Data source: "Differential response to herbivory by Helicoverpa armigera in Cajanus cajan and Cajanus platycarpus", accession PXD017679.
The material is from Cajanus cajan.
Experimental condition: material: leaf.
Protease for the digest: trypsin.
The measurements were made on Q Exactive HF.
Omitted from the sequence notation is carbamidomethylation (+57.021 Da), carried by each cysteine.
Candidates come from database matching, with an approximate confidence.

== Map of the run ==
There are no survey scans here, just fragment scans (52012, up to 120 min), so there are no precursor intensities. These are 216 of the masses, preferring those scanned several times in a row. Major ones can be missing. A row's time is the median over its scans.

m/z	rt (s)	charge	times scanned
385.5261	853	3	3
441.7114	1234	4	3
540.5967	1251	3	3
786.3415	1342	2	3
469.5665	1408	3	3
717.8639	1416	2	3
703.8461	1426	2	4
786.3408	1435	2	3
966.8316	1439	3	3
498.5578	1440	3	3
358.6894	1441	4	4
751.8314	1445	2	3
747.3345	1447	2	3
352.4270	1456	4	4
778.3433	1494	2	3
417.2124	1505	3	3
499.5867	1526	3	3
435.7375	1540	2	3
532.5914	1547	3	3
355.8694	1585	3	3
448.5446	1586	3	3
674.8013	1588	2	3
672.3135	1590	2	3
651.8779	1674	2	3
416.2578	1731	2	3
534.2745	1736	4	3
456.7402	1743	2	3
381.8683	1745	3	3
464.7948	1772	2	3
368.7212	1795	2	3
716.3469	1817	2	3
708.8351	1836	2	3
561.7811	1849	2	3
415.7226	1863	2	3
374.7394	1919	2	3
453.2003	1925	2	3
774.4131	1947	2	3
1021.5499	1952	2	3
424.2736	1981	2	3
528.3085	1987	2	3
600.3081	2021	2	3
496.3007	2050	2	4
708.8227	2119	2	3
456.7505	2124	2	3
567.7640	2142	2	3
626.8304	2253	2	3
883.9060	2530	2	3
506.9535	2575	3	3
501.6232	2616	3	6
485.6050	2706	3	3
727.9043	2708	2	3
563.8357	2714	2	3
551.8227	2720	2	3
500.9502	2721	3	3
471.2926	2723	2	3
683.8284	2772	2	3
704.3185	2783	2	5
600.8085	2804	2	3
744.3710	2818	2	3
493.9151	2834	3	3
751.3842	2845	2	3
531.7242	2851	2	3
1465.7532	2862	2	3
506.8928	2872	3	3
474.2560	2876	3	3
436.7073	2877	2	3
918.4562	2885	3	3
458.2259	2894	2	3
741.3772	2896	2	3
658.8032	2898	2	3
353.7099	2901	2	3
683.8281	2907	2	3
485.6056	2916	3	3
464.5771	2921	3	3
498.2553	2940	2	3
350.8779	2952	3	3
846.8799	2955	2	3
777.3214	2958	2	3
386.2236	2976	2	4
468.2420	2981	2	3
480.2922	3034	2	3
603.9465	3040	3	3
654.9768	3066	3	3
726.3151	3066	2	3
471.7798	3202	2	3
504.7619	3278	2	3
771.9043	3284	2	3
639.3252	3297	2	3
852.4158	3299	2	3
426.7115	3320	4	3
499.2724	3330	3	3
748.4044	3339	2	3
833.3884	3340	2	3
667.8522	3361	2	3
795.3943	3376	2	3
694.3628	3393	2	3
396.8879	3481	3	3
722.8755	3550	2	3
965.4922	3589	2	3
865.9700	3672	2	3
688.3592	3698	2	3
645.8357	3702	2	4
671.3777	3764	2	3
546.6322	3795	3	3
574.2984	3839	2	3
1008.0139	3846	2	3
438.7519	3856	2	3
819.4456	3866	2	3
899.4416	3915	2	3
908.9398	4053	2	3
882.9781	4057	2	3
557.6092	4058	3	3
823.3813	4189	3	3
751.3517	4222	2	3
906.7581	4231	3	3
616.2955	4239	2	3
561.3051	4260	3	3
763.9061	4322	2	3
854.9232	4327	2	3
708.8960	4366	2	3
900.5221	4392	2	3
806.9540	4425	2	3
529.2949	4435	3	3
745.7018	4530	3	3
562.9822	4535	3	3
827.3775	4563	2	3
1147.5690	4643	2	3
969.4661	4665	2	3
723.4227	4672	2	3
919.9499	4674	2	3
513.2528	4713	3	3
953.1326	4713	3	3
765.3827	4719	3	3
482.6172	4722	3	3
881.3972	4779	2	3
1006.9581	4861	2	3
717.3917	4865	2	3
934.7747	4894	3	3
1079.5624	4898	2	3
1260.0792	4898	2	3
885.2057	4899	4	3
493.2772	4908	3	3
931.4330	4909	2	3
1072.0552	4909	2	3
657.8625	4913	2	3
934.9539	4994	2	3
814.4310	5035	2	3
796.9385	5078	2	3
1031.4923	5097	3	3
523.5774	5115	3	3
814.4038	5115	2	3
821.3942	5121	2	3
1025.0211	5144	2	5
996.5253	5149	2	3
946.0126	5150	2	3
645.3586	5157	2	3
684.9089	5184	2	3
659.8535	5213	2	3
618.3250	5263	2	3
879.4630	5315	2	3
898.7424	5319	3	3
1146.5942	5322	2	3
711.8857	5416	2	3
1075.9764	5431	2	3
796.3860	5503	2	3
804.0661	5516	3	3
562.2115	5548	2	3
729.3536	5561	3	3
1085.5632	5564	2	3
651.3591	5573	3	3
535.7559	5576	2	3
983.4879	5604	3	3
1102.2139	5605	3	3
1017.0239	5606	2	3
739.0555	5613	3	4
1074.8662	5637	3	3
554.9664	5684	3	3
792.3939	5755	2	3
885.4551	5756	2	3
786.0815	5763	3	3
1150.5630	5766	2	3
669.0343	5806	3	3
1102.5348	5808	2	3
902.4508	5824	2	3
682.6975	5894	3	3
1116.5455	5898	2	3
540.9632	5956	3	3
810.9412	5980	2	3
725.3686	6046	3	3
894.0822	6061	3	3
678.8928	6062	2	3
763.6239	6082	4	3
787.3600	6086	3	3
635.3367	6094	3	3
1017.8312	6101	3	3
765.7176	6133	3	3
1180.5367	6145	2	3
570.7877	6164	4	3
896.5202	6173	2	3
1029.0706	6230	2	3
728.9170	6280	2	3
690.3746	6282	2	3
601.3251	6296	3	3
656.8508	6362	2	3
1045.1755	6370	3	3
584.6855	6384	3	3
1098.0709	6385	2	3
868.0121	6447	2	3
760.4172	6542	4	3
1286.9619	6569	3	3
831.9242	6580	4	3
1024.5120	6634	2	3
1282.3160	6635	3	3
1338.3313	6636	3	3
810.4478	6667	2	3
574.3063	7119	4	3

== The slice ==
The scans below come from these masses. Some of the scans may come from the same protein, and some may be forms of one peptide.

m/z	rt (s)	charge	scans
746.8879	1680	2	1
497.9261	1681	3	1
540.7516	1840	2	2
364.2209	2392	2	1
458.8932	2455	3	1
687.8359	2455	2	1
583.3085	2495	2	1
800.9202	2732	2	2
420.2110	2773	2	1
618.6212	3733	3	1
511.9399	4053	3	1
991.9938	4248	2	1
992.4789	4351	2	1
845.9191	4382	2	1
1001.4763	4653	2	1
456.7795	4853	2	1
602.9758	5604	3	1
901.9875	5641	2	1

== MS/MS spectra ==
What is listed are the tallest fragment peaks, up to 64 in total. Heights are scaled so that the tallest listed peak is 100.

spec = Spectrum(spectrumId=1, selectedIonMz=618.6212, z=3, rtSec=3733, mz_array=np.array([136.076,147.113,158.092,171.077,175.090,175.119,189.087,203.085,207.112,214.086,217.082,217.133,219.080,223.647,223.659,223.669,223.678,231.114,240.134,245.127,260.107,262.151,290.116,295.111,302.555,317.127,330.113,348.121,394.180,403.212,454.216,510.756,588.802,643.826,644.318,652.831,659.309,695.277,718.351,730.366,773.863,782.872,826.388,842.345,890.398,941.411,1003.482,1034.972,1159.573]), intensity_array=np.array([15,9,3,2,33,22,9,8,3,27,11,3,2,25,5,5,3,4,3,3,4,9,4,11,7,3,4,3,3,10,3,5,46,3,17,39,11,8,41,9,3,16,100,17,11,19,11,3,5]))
Peptide matches: {"AMSEMQGVLCSTRPMR": "99%"}
Fragment matches:
y14²⁺	826.388
y10²⁺	588.802
y12²⁺	718.351
y11²⁺	652.831
a2	175.090
y1	175.119
y11-NH3²⁺	644.318
y13²⁺	782.872
internal SE	217.082
y8-NH3	1003.482
y7-NH3	890.398
y3	403.212
internal ST	189.087
y6-NH3	730.366
b2	203.085
y8²⁺	510.756
y10-NH3	1159.573
internal MSE-H2O	330.113
b3	290.116
internal MQ	260.107
y7²⁺	454.216
internal MSE	348.121
y11-H2O²⁺	643.826
y1-NH3	158.092
y13-H2O²⁺	773.863
internal MQG	317.127
internal ST-H2O	171.077
internal MS	219.080

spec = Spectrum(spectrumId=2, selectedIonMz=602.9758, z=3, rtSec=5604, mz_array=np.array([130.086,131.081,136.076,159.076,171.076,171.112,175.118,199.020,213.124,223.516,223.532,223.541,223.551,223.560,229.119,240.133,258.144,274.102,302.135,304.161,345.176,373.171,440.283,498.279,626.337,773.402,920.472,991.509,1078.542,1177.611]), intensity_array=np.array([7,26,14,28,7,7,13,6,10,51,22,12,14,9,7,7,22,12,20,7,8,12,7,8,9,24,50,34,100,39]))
Peptide matches: unidentified

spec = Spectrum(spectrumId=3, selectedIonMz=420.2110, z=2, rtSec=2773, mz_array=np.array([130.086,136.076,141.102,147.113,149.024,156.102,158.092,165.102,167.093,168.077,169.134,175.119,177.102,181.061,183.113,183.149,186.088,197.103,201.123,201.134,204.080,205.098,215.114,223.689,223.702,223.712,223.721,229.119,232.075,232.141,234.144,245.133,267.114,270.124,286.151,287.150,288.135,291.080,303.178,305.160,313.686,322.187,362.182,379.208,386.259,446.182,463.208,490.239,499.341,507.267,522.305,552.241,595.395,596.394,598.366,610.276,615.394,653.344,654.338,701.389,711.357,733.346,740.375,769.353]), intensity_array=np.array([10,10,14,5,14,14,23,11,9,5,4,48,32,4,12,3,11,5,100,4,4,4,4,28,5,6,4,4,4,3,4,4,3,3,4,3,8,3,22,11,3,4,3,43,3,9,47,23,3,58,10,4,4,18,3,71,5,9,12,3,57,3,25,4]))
Peptide matches: {"GAGFQGFR": "98%"}
Fragment matches:
y4	507.267
y6	711.357
y1	175.119
y3	379.208
a3	158.092
y4-NH3	490.239
y5	654.338
b3	186.088
y2-NH3	305.160
b3-H2O	168.077
y2	322.187
y3-NH3	362.182

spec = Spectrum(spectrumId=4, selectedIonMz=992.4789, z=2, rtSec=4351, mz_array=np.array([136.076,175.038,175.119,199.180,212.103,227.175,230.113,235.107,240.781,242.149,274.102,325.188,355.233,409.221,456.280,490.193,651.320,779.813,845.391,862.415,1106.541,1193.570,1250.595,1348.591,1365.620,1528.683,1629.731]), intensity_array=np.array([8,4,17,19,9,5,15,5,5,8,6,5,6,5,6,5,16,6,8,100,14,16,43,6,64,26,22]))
Peptide matches: {"ILQTYN[Deamidated]GSIMPNGGQSFR": "99%"}
Fragment matches:
y8	862.415
y13	1365.620
y12	1250.595
y14	1528.683
y15	1629.731
a2	199.180
y1	175.119
y11	1193.570
y6	651.320
internal QT	230.113
y10	1106.541
internal PN	212.103
y8-NH3	845.391
imm(Y)	136.076
internal LQ	242.149
b3	355.233
y13-NH3	1348.591
b4	456.280
y3	409.221
b2	227.175
internal SF	235.107

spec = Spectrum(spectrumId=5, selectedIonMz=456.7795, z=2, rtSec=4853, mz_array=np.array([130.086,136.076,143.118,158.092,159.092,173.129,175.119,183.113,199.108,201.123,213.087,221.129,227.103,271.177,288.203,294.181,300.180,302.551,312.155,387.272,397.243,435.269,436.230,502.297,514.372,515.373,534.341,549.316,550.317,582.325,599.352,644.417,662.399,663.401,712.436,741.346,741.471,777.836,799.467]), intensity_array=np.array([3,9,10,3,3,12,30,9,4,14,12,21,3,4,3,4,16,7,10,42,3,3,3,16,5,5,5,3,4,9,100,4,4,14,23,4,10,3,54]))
Peptide matches: {"ISLPDVLR": "99%"}
Fragment matches:
y5	599.352
y7	799.467
y3	387.272
y1	175.119
y6	712.436
y5²⁺	300.180
y4	502.297
b2	201.123
a2	173.129
internal PD	213.087
internal PDV	312.155
y5-NH3	582.325
b2-H2O	183.113
y2-NH3	271.177
y2	288.203
y1-NH3	158.092

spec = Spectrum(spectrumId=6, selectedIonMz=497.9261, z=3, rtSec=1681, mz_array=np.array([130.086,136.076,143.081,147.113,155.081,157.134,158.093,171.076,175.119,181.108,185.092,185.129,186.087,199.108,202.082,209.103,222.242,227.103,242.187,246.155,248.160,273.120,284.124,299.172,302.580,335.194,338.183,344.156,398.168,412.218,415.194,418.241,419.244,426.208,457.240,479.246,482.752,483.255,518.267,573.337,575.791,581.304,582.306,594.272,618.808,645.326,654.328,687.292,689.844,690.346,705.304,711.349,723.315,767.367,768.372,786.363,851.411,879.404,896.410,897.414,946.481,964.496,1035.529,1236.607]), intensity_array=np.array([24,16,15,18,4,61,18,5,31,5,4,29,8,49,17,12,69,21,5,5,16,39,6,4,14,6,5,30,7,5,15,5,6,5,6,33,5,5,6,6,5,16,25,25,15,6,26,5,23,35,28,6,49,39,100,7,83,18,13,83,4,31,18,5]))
Peptide matches: {"IAASNAIKEDGSSTK": "99%"}
Fragment matches:
y8	851.411
a2	157.134
y7	723.315
internal ASN	273.120
y14²⁺ 13C	690.346
y5	479.246
y9	964.496
internal AASN	344.156
b2	185.129
y7-H2O	705.304
y13²⁺	654.328
y6	594.272
y1-NH3	130.086
y14²⁺	689.844
y10	1035.529
internal NA-CO	158.093
y1	147.113
internal SN	202.082
y2	248.160
internal AA	143.081
y12²⁺	618.808
internal NA	186.087
y13-H2O²⁺	645.326
y3	335.194
b5	457.240
y10²⁺	518.267
y12	1236.607
y8²⁺	426.208
y9²⁺ 13C	483.255
internal IK	242.187
y9²⁺	482.752
internal NAI	299.172
y9-H2O	946.481

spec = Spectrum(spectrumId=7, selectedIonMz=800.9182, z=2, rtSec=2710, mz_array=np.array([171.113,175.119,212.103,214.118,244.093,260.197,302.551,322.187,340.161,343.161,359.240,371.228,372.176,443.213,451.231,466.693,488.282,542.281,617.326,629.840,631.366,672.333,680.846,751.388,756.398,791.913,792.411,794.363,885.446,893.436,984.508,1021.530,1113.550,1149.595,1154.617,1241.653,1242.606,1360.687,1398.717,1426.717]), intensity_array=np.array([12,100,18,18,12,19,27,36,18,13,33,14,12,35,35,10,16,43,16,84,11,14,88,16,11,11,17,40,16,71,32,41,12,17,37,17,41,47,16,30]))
Peptide matches: {"VNESGLVEREEIAR": "99%"}
Fragment matches:
y1	175.119
y11²⁺	629.840
b11	1242.606
y10-NH3	1154.617
internal EEIA	443.213
y3	359.240
b9	984.508
b13	1426.717
b2	214.118
y11-NH3	1241.653
precursor-NH3²⁺	792.411
y5	617.326
y13²⁺	751.388
y7-NH3	885.446
a13	1398.717
y4	488.282
b3	343.161
internal EEI	372.176
b10	1113.550
internal GL	171.113
internal NE	244.093
y6-NH3	756.398
precursor-H2O²⁺	791.913

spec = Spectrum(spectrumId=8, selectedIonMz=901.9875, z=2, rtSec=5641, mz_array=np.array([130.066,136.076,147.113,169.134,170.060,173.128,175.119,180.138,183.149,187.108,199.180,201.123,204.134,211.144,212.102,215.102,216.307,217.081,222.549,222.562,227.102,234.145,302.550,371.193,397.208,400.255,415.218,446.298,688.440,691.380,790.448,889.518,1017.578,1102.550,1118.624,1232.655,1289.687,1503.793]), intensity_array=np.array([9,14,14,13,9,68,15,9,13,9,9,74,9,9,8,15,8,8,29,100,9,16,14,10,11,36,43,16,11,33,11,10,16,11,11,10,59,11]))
Peptide matches: {"SLVDVGGGTGAVVNMIVSK": "99%"}
Fragment matches:
b2	201.123
a2	173.128
y14	1289.687
b4	415.218
y6	691.380
y2	234.145
y4	446.298
y10	1017.578
internal VD	215.102
y1	147.113
b4-H2O	397.208
y16	1503.793
y7	790.448
y11	1118.624
y8	889.518
internal VDVG	371.193
internal VS	187.108

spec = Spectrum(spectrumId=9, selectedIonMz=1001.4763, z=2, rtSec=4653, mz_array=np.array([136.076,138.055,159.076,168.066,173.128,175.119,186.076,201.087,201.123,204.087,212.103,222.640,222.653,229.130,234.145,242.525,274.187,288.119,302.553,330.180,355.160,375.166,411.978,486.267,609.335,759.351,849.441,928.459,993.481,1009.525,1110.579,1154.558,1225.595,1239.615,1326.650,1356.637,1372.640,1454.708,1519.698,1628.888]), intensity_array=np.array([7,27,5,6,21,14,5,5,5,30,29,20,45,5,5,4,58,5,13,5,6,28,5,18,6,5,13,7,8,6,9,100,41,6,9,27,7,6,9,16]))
Peptide matches: {"LGTPNYMAPEQWQPDVR": "99%"}
Fragment matches:
y9	1154.558
y2	274.187
y10	1225.595
internal PN	212.103
internal PNY	375.166
y11	1356.637
y4	486.267
y1	175.119
y12	1519.698
y7	928.459
imm(Y)	136.076
internal PEQ	355.160
b7-H2O	759.351
internal GT	159.076
Likely interfering peptide: IFSAEQSETGETLYGLTR (2+), giving y5 609.335, y9 1009.525, y10 1110.579, y11 1239.615, y12 1326.650, y13 1454.708

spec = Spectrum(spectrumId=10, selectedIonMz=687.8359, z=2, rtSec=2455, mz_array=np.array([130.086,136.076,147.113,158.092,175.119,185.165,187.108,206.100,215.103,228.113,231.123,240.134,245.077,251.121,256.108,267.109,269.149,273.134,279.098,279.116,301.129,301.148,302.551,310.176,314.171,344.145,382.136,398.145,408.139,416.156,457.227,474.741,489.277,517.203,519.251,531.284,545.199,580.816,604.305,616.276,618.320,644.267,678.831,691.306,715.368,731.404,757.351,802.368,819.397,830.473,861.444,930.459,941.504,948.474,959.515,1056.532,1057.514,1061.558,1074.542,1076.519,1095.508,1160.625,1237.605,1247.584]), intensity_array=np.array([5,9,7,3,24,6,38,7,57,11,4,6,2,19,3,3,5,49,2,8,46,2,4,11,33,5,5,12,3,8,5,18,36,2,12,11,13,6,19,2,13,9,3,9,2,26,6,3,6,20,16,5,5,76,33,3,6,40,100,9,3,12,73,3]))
Peptide matches: {"HYDEVLVSQQ[Deamidated]R": "60%", "HYDEVLVSQ[Deamidated]QR": "40%"}
The peaks do not settle the modification site.
Fragment matches (first sequence):
y9	1074.542
y10	1237.605
a2	273.134
b2	301.129
internal VS	187.108
y8	959.515
y6	731.404
y1	175.119
y7	830.473
y5	618.320
b4	545.199
y4	519.251
b3-H2O	398.145
b5	644.267
imm(Y)	136.076
b3	416.156
b6	757.351
y9-NH3	1057.514
y8-H2O	941.504
internal DEVL	457.227
internal DEV	344.145
internal YDE	408.139
y1-NH3	158.092
y9-H2O	1056.532
precursor-H2O²⁺	678.831
internal YD	279.098
a5	616.276
a4	517.203
internal DE	245.077
y5-NH3²⁺	301.148

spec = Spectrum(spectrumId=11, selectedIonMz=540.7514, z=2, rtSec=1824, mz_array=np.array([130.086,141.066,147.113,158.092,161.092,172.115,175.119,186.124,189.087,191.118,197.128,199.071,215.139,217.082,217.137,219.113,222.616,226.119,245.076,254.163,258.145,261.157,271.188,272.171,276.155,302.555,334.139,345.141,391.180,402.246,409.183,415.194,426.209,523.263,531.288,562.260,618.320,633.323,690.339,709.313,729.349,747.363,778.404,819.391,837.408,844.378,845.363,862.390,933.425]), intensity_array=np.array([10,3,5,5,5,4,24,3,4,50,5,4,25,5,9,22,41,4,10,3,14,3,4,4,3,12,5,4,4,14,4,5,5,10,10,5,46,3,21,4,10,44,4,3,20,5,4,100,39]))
Peptide matches: {"FADESEQVR": "99%"}
Fragment matches:
y7	862.390
a2	191.118
y5	618.320
y6	747.363
y8	933.425
y1	175.119
b2	219.113
y3	402.246
y4	531.288
y6-H2O	729.349
internal DE	245.076
internal ES	217.082
b3	334.139
y7-H2O	844.378
y1-NH3	158.092
internal ES-H2O	199.071
internal ES-CO	189.087
y7-NH3	845.363
internal SEQ	345.141

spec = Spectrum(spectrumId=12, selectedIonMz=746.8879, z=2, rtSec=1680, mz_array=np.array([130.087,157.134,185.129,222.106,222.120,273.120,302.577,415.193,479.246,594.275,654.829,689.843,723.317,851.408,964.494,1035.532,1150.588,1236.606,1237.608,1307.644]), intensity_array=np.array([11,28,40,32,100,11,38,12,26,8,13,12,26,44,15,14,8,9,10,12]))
Peptide matches: {"IAASNAIKEDGSSTK at M+1": "99%"}
Fragment matches:
y8	851.408
b2	185.129
a2	157.134
y5	479.246
y7	723.317
y9	964.494
y10	1035.532
y13	1307.644
y14²⁺	689.843
internal ASN	273.120
y1-NH3	130.087
y12 13C	1237.608
y12	1236.606
y6	594.275

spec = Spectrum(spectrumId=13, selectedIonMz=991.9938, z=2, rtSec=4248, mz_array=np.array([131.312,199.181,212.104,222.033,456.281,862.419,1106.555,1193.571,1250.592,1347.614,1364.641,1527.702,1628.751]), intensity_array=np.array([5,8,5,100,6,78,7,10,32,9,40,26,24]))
Against scan 4, the neutral mass is about 0.97 Da lighter. Shared peaks include that scan's b4, y8, y10, y11 and y12. Shifted by that mass: scan 4's y13 to 1364.641, y14 to 1527.702, y15 to 1628.751.
Peptide matches: {"ILQTYNGSIMPNGGQSFR": "90%"}
Fragment matches:
y8	862.419
y13	1364.641
y12	1250.592
y14	1527.702
y15	1628.751
y11	1193.571
y13-NH3	1347.614
a2	199.181
y10	1106.555
b4	456.281
internal PN	212.104

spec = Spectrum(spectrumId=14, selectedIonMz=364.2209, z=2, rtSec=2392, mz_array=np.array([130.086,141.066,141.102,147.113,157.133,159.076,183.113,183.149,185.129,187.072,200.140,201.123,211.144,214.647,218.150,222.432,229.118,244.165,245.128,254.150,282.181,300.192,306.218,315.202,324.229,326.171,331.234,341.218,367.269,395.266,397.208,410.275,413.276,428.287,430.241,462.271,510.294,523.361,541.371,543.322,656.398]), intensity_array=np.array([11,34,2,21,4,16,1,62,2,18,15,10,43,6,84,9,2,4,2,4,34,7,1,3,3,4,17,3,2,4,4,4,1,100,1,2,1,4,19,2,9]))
Peptide matches: {"ADIPIAK": "90%", "DALPIAK": "10%"}
Different peptides fit this precursor.
Fragment matches (first sequence):
y4	428.287
y2	218.150
internal IP-CO	183.149
internal IP	211.144
internal PIA	282.181
y1	147.113
y5	541.371
b2	187.072
y3	331.234
a2	159.076
y2-H2O	200.140
y1-NH3	130.086
y2-NH3	201.123
y6	656.398
y4²⁺	214.647
y4-H2O	410.275
internal IA-CO	157.133
internal DIP	326.171
internal IPIA	395.266
b4	397.208
internal IPI	324.229
internal IA	185.129
internal DI	229.118
b5	510.294

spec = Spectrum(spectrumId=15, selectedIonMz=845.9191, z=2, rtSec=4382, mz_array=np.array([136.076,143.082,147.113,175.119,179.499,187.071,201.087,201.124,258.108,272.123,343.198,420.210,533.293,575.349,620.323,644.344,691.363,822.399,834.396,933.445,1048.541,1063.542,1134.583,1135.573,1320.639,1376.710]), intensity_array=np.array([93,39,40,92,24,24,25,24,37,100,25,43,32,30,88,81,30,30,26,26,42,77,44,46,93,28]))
Peptide matches: {"AAEVGEALQMASIGDTK": "99%"}
Fragment matches:
b3	272.123
y13	1320.639
y6	620.323
y10	1063.542
y11	1134.583
y4	420.210
y1	147.113
b2	143.082
internal GEA	258.108
y5	533.293
y8	822.399
y7	691.363
internal AE	201.087
internal GE	187.071
internal SI	201.124

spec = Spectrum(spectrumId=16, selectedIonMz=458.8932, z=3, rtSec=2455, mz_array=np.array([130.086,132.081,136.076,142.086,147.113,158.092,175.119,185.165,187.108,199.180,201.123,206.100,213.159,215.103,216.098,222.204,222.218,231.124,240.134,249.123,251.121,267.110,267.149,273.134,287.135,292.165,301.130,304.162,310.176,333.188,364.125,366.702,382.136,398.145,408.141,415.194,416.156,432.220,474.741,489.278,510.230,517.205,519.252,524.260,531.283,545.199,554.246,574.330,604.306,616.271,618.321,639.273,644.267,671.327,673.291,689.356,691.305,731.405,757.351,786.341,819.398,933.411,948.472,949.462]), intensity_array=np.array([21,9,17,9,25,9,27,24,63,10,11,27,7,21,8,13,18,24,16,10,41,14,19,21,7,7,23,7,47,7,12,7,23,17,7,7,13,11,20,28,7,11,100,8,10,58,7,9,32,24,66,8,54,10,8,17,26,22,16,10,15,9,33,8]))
Peptide matches: {"HYDEVLVSQQ[Deamidated]R": "99%"}
Fragment matches:
y4	519.252
y5	618.321
internal VS	187.108
b4	545.199
b5	644.267
y4-H2O²⁺	251.121
y1	175.119
internal VL-CO	185.165
a5	616.271
b2	301.130
y6	731.405
a2	273.134
b3-H2O	398.145
imm(Y)	136.076
b6	757.351
b3	416.156
y3	432.220
a4	517.205
y1-NH3	158.092
internal SQ	216.098
internal VL	213.159
y2-NH3	287.135
y3-NH3	415.194
internal YDE	408.141
y2	304.162

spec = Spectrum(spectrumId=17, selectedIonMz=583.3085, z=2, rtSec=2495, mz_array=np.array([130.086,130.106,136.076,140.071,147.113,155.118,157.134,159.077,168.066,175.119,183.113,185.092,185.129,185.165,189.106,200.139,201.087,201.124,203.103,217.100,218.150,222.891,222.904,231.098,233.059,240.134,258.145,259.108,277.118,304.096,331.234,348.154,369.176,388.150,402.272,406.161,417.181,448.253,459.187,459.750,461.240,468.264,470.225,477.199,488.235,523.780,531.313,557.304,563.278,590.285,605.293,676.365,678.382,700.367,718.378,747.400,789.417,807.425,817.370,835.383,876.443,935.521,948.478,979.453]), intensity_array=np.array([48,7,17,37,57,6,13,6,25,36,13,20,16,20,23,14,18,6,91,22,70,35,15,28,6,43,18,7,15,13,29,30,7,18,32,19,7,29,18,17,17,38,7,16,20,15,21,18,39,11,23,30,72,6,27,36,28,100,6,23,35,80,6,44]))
Peptide matches: {"TEKEFEALAK": "99%"}
Fragment matches:
y7	807.425
a2	203.103
y8	935.521
y6	678.382
y2	218.150
y1	147.113
y1-NH3	130.086
internal EK-H2O	240.134
y8²⁺	468.264
y4	402.272
internal FEA	348.154
y3	331.234
y7-H2O	789.417
b2	231.098
b7	835.383
y5	531.313
b4	488.235
internal EFE	406.161
internal EA	201.087
internal EFE-H2O	388.150
internal EK	258.145
y8-NH3²⁺	459.750
internal FEAL	461.240
internal EFEA	477.199
internal AL	185.129
internal EF	277.118
y9-H2O²⁺	523.780
y2-H2O	200.139
internal AL-CO	157.134
internal EF-H2O	259.108
b4-H2O	470.225
y2-NH3	201.124
b7-H2O	817.370

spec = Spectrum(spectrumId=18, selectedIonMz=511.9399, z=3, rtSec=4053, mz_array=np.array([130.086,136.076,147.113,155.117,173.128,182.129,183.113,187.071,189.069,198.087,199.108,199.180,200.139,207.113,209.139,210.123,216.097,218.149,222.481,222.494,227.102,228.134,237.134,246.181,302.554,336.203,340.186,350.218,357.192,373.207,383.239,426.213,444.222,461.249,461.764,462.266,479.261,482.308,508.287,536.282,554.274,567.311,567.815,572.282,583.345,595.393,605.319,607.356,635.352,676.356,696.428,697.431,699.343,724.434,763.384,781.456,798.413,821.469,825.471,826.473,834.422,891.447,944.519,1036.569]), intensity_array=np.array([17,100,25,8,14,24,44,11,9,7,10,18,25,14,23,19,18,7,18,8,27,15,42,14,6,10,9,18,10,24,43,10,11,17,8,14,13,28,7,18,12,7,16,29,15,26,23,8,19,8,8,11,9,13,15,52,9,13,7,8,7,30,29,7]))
Peptide matches: {"QVFSQYGELVHVK": "99%"}
Fragment matches:
imm(Y)	136.076
y7	781.456
y3	383.239
internal VH	237.134
b5-H2O	572.282
y8	944.519
y4	482.308
y5	595.393
y1	147.113
a2	200.139
internal VH-CO	209.139
b2-H2O	210.123
internal SQ	216.097
internal LVH	350.218
y1-NH3	130.086
b2	228.134
y2	246.181
internal ELVH	479.261
y6	724.434
internal GE	187.071
b4-H2O	444.222
internal VHV	336.203
b3-H2O	357.192
internal SQ-H2O	198.087

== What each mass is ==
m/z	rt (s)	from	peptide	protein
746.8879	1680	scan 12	IAASNAIKEDGSSTK at M+1	Glycosyltransferase (A0A151UHU4)
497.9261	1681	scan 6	IAASNAIKEDGSSTK	Glycosyltransferase (A0A151UHU4)
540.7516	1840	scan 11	FADESEQVR	RNA-binding post-transcriptional regulator csx1 (A0A151U0U3)
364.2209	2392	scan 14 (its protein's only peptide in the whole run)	ADIPIAK	phosphoenolpyruvate carboxylase (A0A151QSL0) (rests on one peptide)
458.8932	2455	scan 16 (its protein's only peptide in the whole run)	HYDEVLVSQQ[Deamidated]R	phosphoenolpyruvate carboxylase (A0A151QSL0) (rests on one peptide)
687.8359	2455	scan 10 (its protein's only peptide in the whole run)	HYDEVLVSQQ[Deamidated]R (site uncertain)	phosphoenolpyruvate carboxylase (A0A151QSL0) (rests on one peptide)
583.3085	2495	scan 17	TEKEFEALAK	caffeate O-methyltransferase (A0A151RKZ1)
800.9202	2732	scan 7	VNESGLVEREEIAR	Glycosyltransferase (A0A151UHU4)
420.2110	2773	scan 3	GAGFQGFR	caffeate O-methyltransferase (A0A151RKZ1)
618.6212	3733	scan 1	AMSEMQGVLCSTRPMR	RNA-binding post-transcriptional regulator csx1 (A0A151U0U3)
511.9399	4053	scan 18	QVFSQYGELVHVK	RNA-binding post-transcriptional regulator csx1 (A0A151U0U3)
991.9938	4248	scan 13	ILQTYNGSIMPNGGQSFR	RNA-binding post-transcriptional regulator csx1 (A0A151U0U3)
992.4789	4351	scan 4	ILQTYN[Deamidated]GSIMPNGGQSFR	RNA-binding post-transcriptional regulator csx1 (A0A151U0U3)
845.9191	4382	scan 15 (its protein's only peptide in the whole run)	AAEVGEALQMASIGDTK	Uncharacterized protein (A0A151R962) (rests on one peptide)
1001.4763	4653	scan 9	LGTPNYMAPEQWQPDVR	E3 ubiquitin-protein ligase KEG (A0A151RLH9)
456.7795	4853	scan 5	ISLPDVLR	E3 ubiquitin-protein ligase KEG (A0A151RLH9)
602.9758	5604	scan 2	unknown	-
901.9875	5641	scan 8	SLVDVGGGTGAVVNMIVSK	caffeate O-methyltransferase (A0A151RKZ1)

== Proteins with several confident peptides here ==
- Scans 1, 4, 11, 13 and 18: 4 peptides of RNA-binding post-transcriptional regulator csx1 (KK1_005468, A0A151U0U3). These scans cover residues 119-136, 204-228 and 280-292 of its 398 residues.
- Scans 3, 8 and 17: 3 peptides of caffeate O-methyltransferase (KK1_035424, A0A151RKZ1). These scans cover residues 203-221 and 331-348 of its 365 residues.
- Scans 5 and 9: 2 peptides of E3 ubiquitin-protein ligase KEG (KK1_035150, A0A151RLH9). These scans cover residues 144-151 and 211-227 of its 623 residues.
- Scans 6, 7 and 12: 2 peptides of Glycosyltransferase (KK1_048851, A0A151UHU4). These scans cover residues 402-415 and 438-452 of its 468 residues.
- Scans 10, 14 and 16: 2 peptides of phosphoenolpyruvate carboxylase (KK1_045915, A0A151QSL0). These scans cover residues 950-967 of its 1054 residues.